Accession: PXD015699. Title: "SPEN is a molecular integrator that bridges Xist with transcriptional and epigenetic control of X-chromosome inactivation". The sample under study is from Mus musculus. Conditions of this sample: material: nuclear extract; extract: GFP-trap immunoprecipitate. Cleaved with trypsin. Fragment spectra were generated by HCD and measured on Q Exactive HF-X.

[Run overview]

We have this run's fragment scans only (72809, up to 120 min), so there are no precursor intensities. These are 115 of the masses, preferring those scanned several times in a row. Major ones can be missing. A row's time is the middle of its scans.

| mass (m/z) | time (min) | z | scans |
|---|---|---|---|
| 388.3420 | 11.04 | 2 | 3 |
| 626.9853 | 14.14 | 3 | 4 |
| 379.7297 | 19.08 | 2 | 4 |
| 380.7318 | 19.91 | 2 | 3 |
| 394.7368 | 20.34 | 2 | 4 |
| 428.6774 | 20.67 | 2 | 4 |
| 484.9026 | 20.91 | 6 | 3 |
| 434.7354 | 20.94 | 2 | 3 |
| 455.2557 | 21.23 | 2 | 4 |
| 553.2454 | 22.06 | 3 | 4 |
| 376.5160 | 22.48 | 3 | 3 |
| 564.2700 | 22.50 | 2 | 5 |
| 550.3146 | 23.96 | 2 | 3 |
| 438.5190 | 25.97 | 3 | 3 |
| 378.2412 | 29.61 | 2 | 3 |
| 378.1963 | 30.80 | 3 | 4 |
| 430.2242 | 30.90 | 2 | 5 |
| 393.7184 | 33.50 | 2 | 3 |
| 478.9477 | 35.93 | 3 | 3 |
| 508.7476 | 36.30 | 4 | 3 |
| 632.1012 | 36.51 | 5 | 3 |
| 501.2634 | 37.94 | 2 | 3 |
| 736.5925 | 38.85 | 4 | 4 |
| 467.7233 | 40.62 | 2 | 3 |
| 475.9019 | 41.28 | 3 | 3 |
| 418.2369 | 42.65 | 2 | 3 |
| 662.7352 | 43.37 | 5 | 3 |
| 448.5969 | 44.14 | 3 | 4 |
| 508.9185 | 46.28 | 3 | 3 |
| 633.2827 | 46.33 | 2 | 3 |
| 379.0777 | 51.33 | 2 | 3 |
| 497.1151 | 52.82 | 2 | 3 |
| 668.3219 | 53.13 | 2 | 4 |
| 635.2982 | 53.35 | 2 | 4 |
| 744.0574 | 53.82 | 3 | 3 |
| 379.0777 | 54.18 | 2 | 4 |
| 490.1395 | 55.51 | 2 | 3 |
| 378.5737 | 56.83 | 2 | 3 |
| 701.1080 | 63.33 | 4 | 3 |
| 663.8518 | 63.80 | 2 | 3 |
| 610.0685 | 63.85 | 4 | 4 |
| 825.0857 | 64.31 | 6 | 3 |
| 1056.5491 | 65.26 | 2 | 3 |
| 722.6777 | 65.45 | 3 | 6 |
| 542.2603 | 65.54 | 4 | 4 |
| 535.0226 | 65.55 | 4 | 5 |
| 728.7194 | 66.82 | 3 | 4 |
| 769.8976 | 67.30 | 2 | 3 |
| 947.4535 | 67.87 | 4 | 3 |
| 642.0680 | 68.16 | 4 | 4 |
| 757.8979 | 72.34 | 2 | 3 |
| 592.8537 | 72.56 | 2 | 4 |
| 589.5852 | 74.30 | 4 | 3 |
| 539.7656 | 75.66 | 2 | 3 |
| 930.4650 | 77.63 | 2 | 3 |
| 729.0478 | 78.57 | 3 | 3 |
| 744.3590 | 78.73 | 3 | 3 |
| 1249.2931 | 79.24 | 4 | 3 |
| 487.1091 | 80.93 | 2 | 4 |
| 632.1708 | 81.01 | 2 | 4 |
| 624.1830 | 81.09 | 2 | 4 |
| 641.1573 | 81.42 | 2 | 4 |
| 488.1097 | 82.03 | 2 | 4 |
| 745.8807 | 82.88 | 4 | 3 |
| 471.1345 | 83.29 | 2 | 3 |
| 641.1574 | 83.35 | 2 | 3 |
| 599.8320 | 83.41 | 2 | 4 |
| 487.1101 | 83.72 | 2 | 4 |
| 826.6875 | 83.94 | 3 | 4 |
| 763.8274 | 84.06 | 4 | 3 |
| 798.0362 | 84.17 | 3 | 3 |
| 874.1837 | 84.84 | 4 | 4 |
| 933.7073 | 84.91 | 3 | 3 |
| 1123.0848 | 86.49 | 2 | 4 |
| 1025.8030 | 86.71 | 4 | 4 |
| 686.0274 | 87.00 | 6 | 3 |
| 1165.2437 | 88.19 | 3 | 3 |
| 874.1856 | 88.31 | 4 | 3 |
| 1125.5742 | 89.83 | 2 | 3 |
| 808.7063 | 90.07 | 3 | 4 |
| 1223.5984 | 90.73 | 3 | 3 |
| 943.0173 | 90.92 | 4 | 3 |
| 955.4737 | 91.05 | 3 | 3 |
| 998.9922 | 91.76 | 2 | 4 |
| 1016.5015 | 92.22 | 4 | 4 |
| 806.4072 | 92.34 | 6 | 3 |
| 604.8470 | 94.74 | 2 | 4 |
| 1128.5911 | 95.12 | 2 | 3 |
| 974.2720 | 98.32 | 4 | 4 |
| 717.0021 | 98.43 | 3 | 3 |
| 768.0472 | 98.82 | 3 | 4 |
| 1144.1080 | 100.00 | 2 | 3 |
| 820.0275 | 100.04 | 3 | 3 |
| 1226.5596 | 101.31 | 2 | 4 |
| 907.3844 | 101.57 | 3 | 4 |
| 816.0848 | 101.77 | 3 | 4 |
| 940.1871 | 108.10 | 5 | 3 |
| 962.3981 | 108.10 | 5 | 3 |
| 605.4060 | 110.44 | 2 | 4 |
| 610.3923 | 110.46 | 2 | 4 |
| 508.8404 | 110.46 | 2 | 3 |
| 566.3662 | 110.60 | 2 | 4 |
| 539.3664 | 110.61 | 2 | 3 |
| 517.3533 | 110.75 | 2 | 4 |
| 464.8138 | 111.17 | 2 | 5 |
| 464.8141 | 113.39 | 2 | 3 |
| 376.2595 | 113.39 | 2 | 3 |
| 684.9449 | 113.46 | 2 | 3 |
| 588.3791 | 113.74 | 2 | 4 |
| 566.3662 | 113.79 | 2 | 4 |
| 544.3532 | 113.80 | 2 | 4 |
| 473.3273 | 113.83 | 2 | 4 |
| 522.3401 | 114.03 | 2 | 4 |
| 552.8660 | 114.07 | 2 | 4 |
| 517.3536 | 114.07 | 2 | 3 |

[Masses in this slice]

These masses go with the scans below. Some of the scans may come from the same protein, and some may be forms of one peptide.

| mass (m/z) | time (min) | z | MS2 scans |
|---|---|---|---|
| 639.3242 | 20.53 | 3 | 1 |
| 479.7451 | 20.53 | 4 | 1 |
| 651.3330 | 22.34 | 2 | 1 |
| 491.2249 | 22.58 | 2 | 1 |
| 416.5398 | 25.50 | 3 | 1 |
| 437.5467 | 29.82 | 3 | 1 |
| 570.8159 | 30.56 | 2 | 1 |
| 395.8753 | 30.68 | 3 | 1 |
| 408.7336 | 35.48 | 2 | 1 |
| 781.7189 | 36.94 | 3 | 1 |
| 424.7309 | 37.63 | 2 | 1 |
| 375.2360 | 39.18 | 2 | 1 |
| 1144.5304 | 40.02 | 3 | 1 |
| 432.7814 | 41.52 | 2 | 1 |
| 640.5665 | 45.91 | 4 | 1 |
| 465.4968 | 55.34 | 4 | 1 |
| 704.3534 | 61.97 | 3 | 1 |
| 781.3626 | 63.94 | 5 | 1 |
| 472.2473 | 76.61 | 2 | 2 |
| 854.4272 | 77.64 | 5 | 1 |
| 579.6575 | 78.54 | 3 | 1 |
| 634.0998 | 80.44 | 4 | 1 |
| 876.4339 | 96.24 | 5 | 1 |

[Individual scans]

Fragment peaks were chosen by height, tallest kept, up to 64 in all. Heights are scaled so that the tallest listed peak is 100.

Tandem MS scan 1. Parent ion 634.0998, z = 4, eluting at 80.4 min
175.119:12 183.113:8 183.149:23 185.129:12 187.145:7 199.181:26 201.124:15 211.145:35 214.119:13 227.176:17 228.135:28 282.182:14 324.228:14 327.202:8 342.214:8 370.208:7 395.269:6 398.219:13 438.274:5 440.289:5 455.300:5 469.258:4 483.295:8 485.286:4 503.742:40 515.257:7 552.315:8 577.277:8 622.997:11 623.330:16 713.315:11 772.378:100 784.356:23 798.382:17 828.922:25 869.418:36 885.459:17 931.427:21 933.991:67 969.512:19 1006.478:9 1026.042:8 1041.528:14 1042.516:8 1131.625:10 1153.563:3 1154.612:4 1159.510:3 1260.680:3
Call: GVAAALLAPLLPEGVKEEEERWR
Certainty: high, 90%
Also possible: nothing close
Source protein: Formin-binding protein 4 (Fnbp4, Q6ZQ03)
Annotated peaks: y12 2+ 772.378, y15 2+ 933.991, b3 228.135, y13 2+ 828.922, y16 2+ 969.512, y14 2+ 885.459, y15 3+ 13C 623.330, PLL internal 324.228, LAP internal 282.182, AAA internal 214.119, y1 175.119, y15 3+ 622.997, AAAL internal 327.202, y17 2+ 1026.042, a5 342.214, b6 483.295, b5 370.208, y12 3+ 515.257, LLAP internal 395.269, a6 455.300

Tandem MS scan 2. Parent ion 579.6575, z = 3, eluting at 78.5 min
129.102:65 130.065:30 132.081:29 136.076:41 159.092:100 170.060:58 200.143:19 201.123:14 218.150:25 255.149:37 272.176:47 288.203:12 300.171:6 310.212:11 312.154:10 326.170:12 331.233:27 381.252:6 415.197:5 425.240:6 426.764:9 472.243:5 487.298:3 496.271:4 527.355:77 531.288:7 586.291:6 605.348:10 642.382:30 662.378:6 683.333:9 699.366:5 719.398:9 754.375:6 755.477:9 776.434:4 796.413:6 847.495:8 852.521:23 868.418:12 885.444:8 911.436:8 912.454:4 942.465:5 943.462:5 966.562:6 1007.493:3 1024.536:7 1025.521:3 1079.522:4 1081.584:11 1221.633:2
Call: WLDLKDNPLDPVLAK
Certainty: very high, 99%
Also possible: nothing close
Source protein: Leucine-rich repeat-containing protein 59 (Lrrc59, Q922Q8)
Annotated peaks: immonium W 159.092, y5 527.355, y1-H2O 129.102, a2 272.176, y6 642.382, y3 331.233, y2 218.150, y8 852.521, y2-NH3 201.123, b7-NH3 868.418, PLD internal 326.170, y10 1081.584, PVL internal 310.212, DPV internal 312.154, y11 2+ 605.348, y13 2+ 719.398, y8 2+ 426.764, b7 885.444, b2 300.171, PVLA internal 381.252, y9 966.562, b6-NH3 754.375, LDPV internal 425.240, DLKD internal 472.243, b3 415.197

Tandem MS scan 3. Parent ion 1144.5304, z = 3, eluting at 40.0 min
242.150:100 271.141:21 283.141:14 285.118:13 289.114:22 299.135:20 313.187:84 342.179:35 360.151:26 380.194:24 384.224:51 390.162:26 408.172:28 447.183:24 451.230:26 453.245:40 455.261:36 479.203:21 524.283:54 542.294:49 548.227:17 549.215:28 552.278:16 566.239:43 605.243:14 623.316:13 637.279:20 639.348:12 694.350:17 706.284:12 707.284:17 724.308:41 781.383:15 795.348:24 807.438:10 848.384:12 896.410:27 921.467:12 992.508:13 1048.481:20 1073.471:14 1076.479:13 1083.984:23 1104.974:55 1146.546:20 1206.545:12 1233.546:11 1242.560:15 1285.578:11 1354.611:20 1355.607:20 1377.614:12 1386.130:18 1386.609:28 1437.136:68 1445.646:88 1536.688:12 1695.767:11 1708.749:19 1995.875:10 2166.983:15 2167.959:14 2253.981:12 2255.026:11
Call: IQAAASPPANATAASDTNAGDRGQTNNAASASASNST
Certainty: high, 90%
Also possible: nothing close
Source protein: Glycogen synthase kinase-3 beta (Gsk3b, Q9WV60)
Annotated peaks: b2 242.150, y31 2+ 1445.646, b3 313.187, y31-NH3 2+ 1437.136, b6-H2O 524.283, b4 384.224, b6 542.294, y6 566.239, y8 724.308, b5 455.261, QAAA internal 342.179, y4 408.172, y6-NH3 549.215, y4-H2O 390.162, SASN internal 360.151, PPANA internal 451.230, PPAN internal 380.194, y9 795.348, SNS internal 289.114, y5 479.203, QAA internal 271.141, b29 2+ 1354.611, y7 637.279, y18 1708.749, y8-NH3 707.284, y6-H2O 548.227, PPANAT internal 552.278, PAN internal 283.141, b11 992.508, y12-H2O 1076.479, y16 1536.688, b10 921.467, y10-H2O 848.384, b7 639.348, b9 807.438

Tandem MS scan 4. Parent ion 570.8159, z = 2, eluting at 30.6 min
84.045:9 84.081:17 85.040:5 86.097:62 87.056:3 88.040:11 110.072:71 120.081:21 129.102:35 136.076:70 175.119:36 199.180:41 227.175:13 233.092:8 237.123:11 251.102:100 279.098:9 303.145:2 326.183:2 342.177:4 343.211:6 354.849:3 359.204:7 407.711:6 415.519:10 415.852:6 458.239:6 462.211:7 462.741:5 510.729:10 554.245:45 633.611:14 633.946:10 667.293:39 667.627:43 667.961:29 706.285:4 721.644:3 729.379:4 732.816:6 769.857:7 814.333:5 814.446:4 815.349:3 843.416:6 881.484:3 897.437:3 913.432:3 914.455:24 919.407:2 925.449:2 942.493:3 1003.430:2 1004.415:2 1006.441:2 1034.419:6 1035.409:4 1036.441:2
Call: LIANNTTVER(+10.01)
Certainty: very low, 30%
Also possible: nothing close
Source protein: Actin-like protein 6A (Actl6a, Q9Z2N8), if the peptide is right
Annotated peaks: immonium L/I 86.097, a2 199.180, y8 914.455, b2 227.175, immonium E-H2O 84.045, y7 843.416, y6 729.379, immonium N 87.056, y8-NH3 897.437

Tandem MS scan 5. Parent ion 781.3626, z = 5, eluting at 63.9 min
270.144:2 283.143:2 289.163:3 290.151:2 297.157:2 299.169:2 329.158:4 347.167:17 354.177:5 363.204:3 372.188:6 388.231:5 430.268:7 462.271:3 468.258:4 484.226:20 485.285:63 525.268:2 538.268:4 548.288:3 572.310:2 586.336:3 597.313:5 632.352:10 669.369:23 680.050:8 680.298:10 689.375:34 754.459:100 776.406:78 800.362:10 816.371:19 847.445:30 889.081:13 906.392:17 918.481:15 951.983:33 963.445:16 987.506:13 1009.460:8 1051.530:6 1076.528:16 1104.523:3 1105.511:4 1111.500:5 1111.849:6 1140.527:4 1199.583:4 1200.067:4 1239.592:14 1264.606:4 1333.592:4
Call: unknown

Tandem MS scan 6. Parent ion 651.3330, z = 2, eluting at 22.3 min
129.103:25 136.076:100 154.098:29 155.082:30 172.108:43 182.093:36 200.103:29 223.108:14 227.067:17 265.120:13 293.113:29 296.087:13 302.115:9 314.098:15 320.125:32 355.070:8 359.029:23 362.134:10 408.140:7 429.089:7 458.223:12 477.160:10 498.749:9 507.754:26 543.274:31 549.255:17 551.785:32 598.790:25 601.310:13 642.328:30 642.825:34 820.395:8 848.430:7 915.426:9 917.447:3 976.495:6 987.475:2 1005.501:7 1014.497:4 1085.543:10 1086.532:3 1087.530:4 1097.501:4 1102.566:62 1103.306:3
Call: unidentified

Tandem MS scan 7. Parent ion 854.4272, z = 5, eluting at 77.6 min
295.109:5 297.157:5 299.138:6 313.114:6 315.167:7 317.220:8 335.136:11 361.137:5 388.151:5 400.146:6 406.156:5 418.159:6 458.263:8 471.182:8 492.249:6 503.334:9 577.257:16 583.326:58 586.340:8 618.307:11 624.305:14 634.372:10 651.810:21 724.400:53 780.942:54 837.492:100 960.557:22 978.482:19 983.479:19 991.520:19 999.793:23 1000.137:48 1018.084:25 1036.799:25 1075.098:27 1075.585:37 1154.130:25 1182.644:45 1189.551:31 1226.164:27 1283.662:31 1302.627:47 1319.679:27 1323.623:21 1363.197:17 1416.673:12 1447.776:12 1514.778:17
Call: LESKPSNGDSSSINQSADSGGTDNFVLISQLKEEVMSLKR
Certainty: high, 90%
Also possible: nothing close
Source protein: Protein FAM76B (Fam76b, Q80XP8)
Annotated peaks: y14 2+ 837.492, y13 2+ 780.942, y12 2+ 724.400, b13 1302.627, y21 2+ 1182.644, b12 1189.551, y23 2+ 1283.662, y18 2+ 1075.098, y22 2+ 1226.164, y20 2+ 1154.130, y16 2+ 960.557, b13 2+ 651.810, y8 991.520, b14 1416.673, y12 1447.776, y5 634.372, y4 503.334, b4 458.263, SIN internal 315.167, PSN internal 299.138, SADS internal 361.137, GTDN internal 388.151, SIN-H2O internal 297.157

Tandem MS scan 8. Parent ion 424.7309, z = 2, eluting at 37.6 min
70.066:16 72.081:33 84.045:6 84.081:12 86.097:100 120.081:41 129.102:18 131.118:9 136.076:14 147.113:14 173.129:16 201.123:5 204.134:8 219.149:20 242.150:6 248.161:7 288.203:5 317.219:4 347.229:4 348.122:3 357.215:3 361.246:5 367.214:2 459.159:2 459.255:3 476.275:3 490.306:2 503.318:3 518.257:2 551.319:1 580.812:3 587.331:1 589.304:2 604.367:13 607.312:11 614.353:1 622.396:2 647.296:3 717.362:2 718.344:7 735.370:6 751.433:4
Call: IQMDTLK
Certainty: very high, 98%
Also possible: nothing close
Source protein: Sentrin-specific protease 2 (Senp2, Q91ZX6)
Annotated peaks: immonium L/I 86.097, y1-H2O 129.102, y1 147.113, immonium K-NH3 84.081, y5 607.312, y6-NH3 718.344, b2 242.150, y6 735.370, immonium Q-NH3 84.045, y3 361.246, MDT internal 348.122, y4 476.275, y6-H2O 717.362, y5-H2O 589.304

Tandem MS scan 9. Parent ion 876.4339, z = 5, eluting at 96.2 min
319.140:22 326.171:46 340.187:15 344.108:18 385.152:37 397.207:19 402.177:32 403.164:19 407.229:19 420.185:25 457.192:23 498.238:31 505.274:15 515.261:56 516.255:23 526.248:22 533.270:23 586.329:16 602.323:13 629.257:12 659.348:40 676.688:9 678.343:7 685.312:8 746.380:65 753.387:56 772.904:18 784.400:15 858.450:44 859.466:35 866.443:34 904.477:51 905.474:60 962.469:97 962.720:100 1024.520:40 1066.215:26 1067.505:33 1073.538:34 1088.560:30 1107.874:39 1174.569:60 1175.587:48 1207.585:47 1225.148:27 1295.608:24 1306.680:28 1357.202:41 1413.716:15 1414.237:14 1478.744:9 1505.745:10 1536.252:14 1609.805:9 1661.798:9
Call: unidentified

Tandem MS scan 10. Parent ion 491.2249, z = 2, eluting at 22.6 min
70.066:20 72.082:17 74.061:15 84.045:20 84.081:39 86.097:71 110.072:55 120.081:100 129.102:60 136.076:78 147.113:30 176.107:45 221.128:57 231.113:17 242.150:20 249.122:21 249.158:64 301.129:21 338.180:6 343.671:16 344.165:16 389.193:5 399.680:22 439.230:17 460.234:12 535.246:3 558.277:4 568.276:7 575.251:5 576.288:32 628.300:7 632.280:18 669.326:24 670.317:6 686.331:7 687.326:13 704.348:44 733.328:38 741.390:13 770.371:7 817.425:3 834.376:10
Call: FTTGDAM(+15.99)SK(+8.01)
Certainty: high, 90%
Also possible: nothing close
Source protein: Coactosin-like protein (Cotl1, Q9CQI6)
Annotated peaks: immonium F 120.081, a2 221.128, y7 733.328, y7-CH4SO 669.326, b2 249.122, y6 632.280, b2-H2O 231.113, immonium T 74.061, y4 460.234, y8 834.376, y3 389.193, y5 575.251

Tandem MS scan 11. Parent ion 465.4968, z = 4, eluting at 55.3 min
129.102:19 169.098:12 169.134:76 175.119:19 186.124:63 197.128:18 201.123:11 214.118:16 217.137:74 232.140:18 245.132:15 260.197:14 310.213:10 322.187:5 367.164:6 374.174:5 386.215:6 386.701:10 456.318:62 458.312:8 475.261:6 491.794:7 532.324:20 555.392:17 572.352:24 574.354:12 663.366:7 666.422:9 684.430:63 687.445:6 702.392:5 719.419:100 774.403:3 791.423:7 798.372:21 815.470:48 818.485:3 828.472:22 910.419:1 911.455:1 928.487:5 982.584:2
Call: DKPITFTQHQMPLFR
Certainty: high, 90%
Also possible: nothing close
Source protein: Sentrin-specific protease 2 (Senp2, Q91ZX6)
Annotated peaks: y4 532.324, y1 175.119, y6 791.423, y5 663.366, y2 322.187, y7 928.487, y6-NH3 774.403, y7-NH3 911.455
Further peaks fit a co-eluting peptide: IMEVPVIK/2 at m/z 464.78, with b2 245.132, y2 260.197, b3 374.174, y4 456.318, y6 684.430, y7 815.470

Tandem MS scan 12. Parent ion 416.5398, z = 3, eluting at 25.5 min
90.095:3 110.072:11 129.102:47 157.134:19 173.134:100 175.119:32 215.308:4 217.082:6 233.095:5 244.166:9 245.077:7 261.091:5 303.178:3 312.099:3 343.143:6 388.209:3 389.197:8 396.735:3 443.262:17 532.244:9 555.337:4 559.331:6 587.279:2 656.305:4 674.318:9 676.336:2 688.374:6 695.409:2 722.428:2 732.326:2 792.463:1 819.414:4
Call: ALDEMEKQQR
Certainty: very high, 99%
Also possible: nothing close
Source protein: Paraspeckle component 1 (Pspc1, Q8R326)
Annotated peaks: y1 175.119, a2 157.134, y8 2+ 532.244, y4 559.331, y5 688.374, y6 819.414, y2 303.178

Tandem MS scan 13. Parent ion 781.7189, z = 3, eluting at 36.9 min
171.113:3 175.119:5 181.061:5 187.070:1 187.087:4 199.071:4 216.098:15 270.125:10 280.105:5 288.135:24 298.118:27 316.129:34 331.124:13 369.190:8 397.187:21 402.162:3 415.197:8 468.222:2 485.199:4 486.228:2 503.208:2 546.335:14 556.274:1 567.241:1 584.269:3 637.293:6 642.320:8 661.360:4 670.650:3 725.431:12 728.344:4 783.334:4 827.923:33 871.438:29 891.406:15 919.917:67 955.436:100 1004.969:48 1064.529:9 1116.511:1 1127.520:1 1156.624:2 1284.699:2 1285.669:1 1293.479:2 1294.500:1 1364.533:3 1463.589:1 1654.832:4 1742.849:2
Call: SQDATVSPGSEQSEKSPGPIVSR
Certainty: high, 90%
Also possible: nothing close
Source protein: Zinc finger C3HC-type protein 1 (Zc3hc1, Q80YV2)
Annotated peaks: y16 2+ 827.923, y17 2+ 871.438, b2 216.098, b3 331.124, y7 725.431, y21 2+ 1064.529, y1 175.119, b2-NH3 199.071, y16 1654.832, b5-H2O 485.199, b6-H2O 584.269, b4 402.162, y12 1284.699, b5 503.208, y11 1156.624

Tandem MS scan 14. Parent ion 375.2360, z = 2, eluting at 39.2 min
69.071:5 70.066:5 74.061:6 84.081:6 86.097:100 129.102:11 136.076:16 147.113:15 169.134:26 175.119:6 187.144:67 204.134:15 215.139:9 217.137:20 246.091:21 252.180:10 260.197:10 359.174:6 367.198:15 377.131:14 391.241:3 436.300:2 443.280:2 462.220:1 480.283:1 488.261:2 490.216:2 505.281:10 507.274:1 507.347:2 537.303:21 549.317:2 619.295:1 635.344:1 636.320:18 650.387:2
Call: ELAALPK(+8.01)
Certainty: low, 45%
Also possible: nothing close
Source protein: Leucine-rich repeat-containing protein 59 (Lrrc59, Q922Q8), if the peptide is right
Annotated peaks: immonium L/I 86.097, b4-H2O 367.198, y2 252.180, a2 215.139, immonium P 70.066, y5 507.347, y4 436.300, b5-H2O 480.283

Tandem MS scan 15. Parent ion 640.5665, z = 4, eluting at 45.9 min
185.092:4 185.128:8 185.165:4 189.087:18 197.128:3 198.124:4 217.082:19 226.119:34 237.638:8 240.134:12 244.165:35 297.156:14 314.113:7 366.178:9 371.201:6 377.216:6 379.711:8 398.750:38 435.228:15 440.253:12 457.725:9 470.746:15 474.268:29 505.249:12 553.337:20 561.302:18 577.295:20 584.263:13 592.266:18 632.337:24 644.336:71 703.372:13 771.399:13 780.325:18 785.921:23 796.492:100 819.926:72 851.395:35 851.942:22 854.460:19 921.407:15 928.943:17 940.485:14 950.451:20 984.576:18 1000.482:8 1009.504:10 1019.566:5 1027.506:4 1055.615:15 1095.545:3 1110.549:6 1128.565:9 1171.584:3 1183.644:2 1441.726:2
Call: TRSWESSSPVDRPELEAASPTTR
Certainty: high, 90%
Also possible: nothing close
Source protein: Zinc finger C3HC-type protein 1 (Zc3hc1, Q80YV2)
Annotated peaks: y15 2+ 819.926, y4 474.268, y6 632.337, y11-H2O 2+ 577.295, y5 561.302, b16 2+ 928.943, b8 921.407, y14 2+ 771.399, y7 703.372, y4 2+ 237.638, y3 377.216, y11 1171.584

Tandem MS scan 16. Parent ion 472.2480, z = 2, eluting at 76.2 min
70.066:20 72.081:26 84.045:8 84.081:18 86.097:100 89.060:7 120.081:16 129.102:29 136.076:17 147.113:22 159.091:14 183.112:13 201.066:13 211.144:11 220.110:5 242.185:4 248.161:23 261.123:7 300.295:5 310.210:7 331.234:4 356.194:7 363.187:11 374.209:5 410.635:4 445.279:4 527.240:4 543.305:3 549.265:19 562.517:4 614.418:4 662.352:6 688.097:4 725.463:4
Call: (-17.03)-QVALWDTK
Certainty: high, 90%
Also possible: nothing close
Source protein: Coronin-1A (Coro1a, O89053)
Annotated peaks: immonium L/I 86.097, y1-H2O 129.102, immonium V 72.081, y2 248.161, y1 147.113, y4 549.265, immonium K-NH3 84.081, immonium W 159.091, a2 183.112, y3 363.187, a1 84.045, y5 662.352

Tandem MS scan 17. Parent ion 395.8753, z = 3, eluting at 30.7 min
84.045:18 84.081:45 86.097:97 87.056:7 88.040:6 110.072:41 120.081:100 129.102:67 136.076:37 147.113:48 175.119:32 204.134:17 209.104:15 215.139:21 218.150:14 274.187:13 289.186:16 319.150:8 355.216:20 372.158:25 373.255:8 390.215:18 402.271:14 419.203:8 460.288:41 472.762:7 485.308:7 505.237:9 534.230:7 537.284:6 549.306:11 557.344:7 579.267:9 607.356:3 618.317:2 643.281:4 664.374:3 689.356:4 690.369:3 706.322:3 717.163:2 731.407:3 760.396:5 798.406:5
Call: HAQANGFSVVR
Certainty: very high, 99%
Also possible: nothing close
Source protein: Methionine aminopeptidase 1 (Metap1, Q8BP48)
Annotated peaks: immonium F 120.081, y4 460.288, immonium H 110.072, y1 175.119, immonium Q-NH3 84.045, b2 209.104, y2 274.187, b6 579.267, y3 373.255, b3-H2O 319.150, immonium N 87.056, y6 664.374, y5 607.356

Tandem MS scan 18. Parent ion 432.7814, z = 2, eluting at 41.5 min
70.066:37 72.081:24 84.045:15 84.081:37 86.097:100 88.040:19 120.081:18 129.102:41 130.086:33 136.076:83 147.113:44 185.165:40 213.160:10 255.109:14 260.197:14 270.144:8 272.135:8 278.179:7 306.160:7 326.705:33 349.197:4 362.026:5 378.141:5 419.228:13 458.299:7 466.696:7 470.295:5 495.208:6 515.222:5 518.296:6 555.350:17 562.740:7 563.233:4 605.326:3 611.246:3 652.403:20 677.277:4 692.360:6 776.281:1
Call: IVPPPTLK
Certainty: very high, 99%
Also possible: nothing close
Source protein: TOX high mobility group box family member 4 (Tox4, Q8BU11)
Annotated peaks: immonium L/I 86.097, y1 147.113, y1-H2O 129.102, a2 185.165, immonium P 70.066, immonium K-NH3 84.081, y1-NH3 130.086, y6 2+ 326.705, immonium V 72.081, y6 652.403, y5 555.350, y2 260.197, b2 213.160, y4 458.299, y5 2+ 278.179

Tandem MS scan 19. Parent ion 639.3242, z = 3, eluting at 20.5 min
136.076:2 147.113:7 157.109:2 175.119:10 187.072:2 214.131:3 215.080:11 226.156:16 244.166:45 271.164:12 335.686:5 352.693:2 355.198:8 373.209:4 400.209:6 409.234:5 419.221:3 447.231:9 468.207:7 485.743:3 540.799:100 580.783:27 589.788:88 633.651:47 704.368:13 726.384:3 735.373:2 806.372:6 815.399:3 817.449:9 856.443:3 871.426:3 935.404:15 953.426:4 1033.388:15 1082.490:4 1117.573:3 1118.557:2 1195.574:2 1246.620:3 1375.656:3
Call: IRRDEEGNEIKESNAR
Certainty: very high, 99%
Also possible: nothing close
Source protein: RNA polymerase-associated protein LEO1 (Leo1, Q5XJE5)
Annotated peaks: parent-NH3 3+ 633.651, y6 704.368, b4 2+ 271.164, y1 175.119, y7 817.449, y4 447.231, b6 2+ 400.209, b5 2+ 335.686, y7 2+ 409.234, b8-NH3 953.426, b9-NH3 1082.490, b8 2+ 485.743, b15 2+ 871.426, y10 1117.573, b7 856.443, y12 1375.656, y11 1246.620, b12 2+ 735.373, y1-H2O 157.109, y6 2+ 352.693, b10-NH3 1195.574

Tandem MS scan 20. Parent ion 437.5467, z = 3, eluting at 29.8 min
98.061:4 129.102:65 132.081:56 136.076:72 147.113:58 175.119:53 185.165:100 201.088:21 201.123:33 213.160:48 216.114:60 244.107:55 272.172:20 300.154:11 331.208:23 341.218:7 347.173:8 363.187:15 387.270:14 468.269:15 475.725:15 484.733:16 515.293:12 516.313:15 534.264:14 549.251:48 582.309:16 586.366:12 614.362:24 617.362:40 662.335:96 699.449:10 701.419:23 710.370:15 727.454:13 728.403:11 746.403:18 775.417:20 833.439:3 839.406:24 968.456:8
Call: GWVEEQNHGVR
Certainty: very high, 99%
Also possible: nothing close
Source protein: Sentrin-specific protease 2 (Senp2, Q91ZX6)
Annotated peaks: a2 216.114, b2 244.107, y1 175.119, y7 839.406, y3 331.208, y8 2+ 484.733, y5 582.309, y8-H2O 2+ 475.725, y4 468.269, y6 710.370, y9 2+ 534.264, y6-NH3 2+ 347.173, y8 968.456
Further peaks fit a co-eluting peptide: VLIGESEK/2 at m/z 437.75, with y1 147.113, b2 213.160, y3 363.187, y5 549.251, y6 662.335, y7 775.417

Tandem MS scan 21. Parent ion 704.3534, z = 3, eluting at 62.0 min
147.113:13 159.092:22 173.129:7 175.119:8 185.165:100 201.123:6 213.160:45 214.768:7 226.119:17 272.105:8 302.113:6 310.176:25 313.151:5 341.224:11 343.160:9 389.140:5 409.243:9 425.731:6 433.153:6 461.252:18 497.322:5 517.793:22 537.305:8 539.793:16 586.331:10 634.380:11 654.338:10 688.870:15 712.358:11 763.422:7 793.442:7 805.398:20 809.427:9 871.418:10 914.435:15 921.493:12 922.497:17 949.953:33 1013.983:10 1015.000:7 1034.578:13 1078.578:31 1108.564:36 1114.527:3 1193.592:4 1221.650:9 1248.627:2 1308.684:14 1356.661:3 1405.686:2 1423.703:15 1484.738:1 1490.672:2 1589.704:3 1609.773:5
Call: IVASMWDSLGEEQKQVYK
Certainty: very high, 99%
Also possible: nothing close
Source protein: TOX high mobility group box family member 4 (Tox4, Q8BU11) (or a close relative)
Annotated peaks: a2 185.165, b2 213.160, y9 1108.564, y16 2+ 949.953, y2 310.176, immonium W 159.092, y13 2+ 805.398, y7 922.497, y12 1423.703, y15 2+ 914.435, y11 1308.684, y1 147.113, y12 2+ 712.358, y10 1221.650, y3 409.243, y4 537.305, SL-CO internal 173.129, SL internal 201.123, WD internal 302.113, MWD internal 433.153, y13 1609.773, y12-H2O 1405.686
Further peaks fit a co-eluting peptide: KPGYHAPVALLNDIPQSTEQYDPFAEHRPPK/5 at m/z 703.96, with y4 497.322, y5 634.380, b6 654.338, y6 763.422, b9 921.493, b10 1034.578, y9 1078.578, y12 1484.738

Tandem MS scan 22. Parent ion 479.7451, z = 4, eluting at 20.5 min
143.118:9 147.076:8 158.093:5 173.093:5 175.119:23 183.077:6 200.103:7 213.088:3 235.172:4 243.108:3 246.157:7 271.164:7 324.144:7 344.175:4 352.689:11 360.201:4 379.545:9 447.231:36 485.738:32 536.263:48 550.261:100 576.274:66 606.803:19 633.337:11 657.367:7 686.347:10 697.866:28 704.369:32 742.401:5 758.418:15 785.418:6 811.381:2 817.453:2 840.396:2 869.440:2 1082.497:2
The same neutral mass as scan 19, in a different charge state and at about the same time. Recurring here: that scan's b4 2+, b8 2+, y1, y4, y6, y6 2+ and y7.
Call: IRRDEEGNEIKESNAR
Certainty: very high, 99%
Also possible: nothing close
Source protein: RNA polymerase-associated protein LEO1 (Leo1, Q5XJE5)
Annotated peaks: b9 2+ 550.261, y5 576.274, y4 447.231, b8 2+ 485.738, y6 704.369, y1 175.119, b10 2+ 606.803, y6 2+ 352.689, b4 2+ 271.164, y2 246.157, y1-NH3 158.093, y6-NH3 2+ 344.175, y3 360.201, y7 817.453, b9-NH3 1082.497

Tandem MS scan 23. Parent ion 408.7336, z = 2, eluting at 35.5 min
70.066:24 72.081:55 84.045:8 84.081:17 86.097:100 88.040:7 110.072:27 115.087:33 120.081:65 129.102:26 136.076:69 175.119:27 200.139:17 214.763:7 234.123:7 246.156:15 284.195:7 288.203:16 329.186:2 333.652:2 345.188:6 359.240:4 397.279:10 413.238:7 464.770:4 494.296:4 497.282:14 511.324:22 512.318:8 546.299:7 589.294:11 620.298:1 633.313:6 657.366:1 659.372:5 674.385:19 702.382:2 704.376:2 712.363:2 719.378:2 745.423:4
Call: AAYNLVR(+10.01)
Certainty: high, 90%
Also possible: nothing close
Source protein: Coactosin-like protein (Cotl1, Q9CQI6)
Annotated peaks: immonium L/I 86.097, immonium Y 136.076, immonium V 72.081, a2 115.087, y4 511.324, y5 674.385, y3 397.279, y2 284.195, y6 745.423, y4-NH3 494.296, y5-NH3 2+ 329.186

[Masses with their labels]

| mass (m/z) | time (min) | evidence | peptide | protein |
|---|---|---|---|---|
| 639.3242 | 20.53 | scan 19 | IRRDEEGNEIKESNAR | Leo1 |
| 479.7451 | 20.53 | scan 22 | IRRDEEGNEIKESNAR | Leo1 |
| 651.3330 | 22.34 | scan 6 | unknown | - |
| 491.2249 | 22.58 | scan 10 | FTTGDAM(+15.99)SK(+8.01) | Cotl1 |
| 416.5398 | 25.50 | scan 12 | ALDEMEKQQR | Pspc1 |
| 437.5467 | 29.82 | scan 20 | GWVEEQNHGVR | Senp2 |
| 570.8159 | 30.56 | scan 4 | LIANNTTVER(+10.01) (only a guess) | Actl6a, if the peptide is right |
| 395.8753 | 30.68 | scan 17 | HAQANGFSVVR | Metap1 |
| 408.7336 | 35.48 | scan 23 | AAYNLVR(+10.01) | Cotl1 |
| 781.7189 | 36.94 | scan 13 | SQDATVSPGSEQSEKSPGPIVSR | Zc3hc1 |
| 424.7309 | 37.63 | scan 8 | IQMDTLK | Senp2 |
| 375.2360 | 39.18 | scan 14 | ELAALPK(+8.01) (only a guess) | Lrrc59, if the peptide is right |
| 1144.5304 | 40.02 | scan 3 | IQAAASPPANATAASDTNAGDRGQTNNAASASASNST | Gsk3b |
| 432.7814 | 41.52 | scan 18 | IVPPPTLK | Tox4 |
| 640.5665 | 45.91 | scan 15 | TRSWESSSPVDRPELEAASPTTR | Zc3hc1 |
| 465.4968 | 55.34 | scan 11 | DKPITFTQHQMPLFR | Senp2 |
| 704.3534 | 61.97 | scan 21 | IVASMWDSLGEEQKQVYK | Tox4 (or a close relative) |
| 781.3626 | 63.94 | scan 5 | unknown | - |
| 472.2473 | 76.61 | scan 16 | (-17.03)-QVALWDTK | Coro1a |
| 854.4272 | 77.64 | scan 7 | LESKPSNGDSSSINQSADSGGTDNFVLISQLKEEVMSLKR | Fam76b |
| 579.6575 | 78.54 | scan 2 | WLDLKDNPLDPVLAK | Lrrc59 |
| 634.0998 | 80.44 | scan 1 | GVAAALLAPLLPEGVKEEEERWR | Fnbp4 |
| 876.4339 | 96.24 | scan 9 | unknown | - |

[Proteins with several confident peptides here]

- Scans 8, 11 and 20: 3 peptides of Sentrin-specific protease 2 (Senp2, Q91ZX6). These scans cover residues 245-251, 254-264 and 561-575 of its 588 residues.
- Scans 10 and 23: 2 peptides of Coactosin-like protein (Cotl1, Q9CQI6). These scans cover residues 12-18 and 64-72 of its 142 residues.
- Scans 13 and 15: 2 peptides of Zinc finger C3HC-type protein 1 (Zc3hc1, Q80YV2). These scans cover residues 328-373 of its 501 residues.
- Scans 18 and 21: 2 peptides of TOX high mobility group box family member 4 (Tox4, Q8BU11). These scans cover residues 256-273 and 493-500 of its 619 residues. 1 of the peptides could also come from a close relative.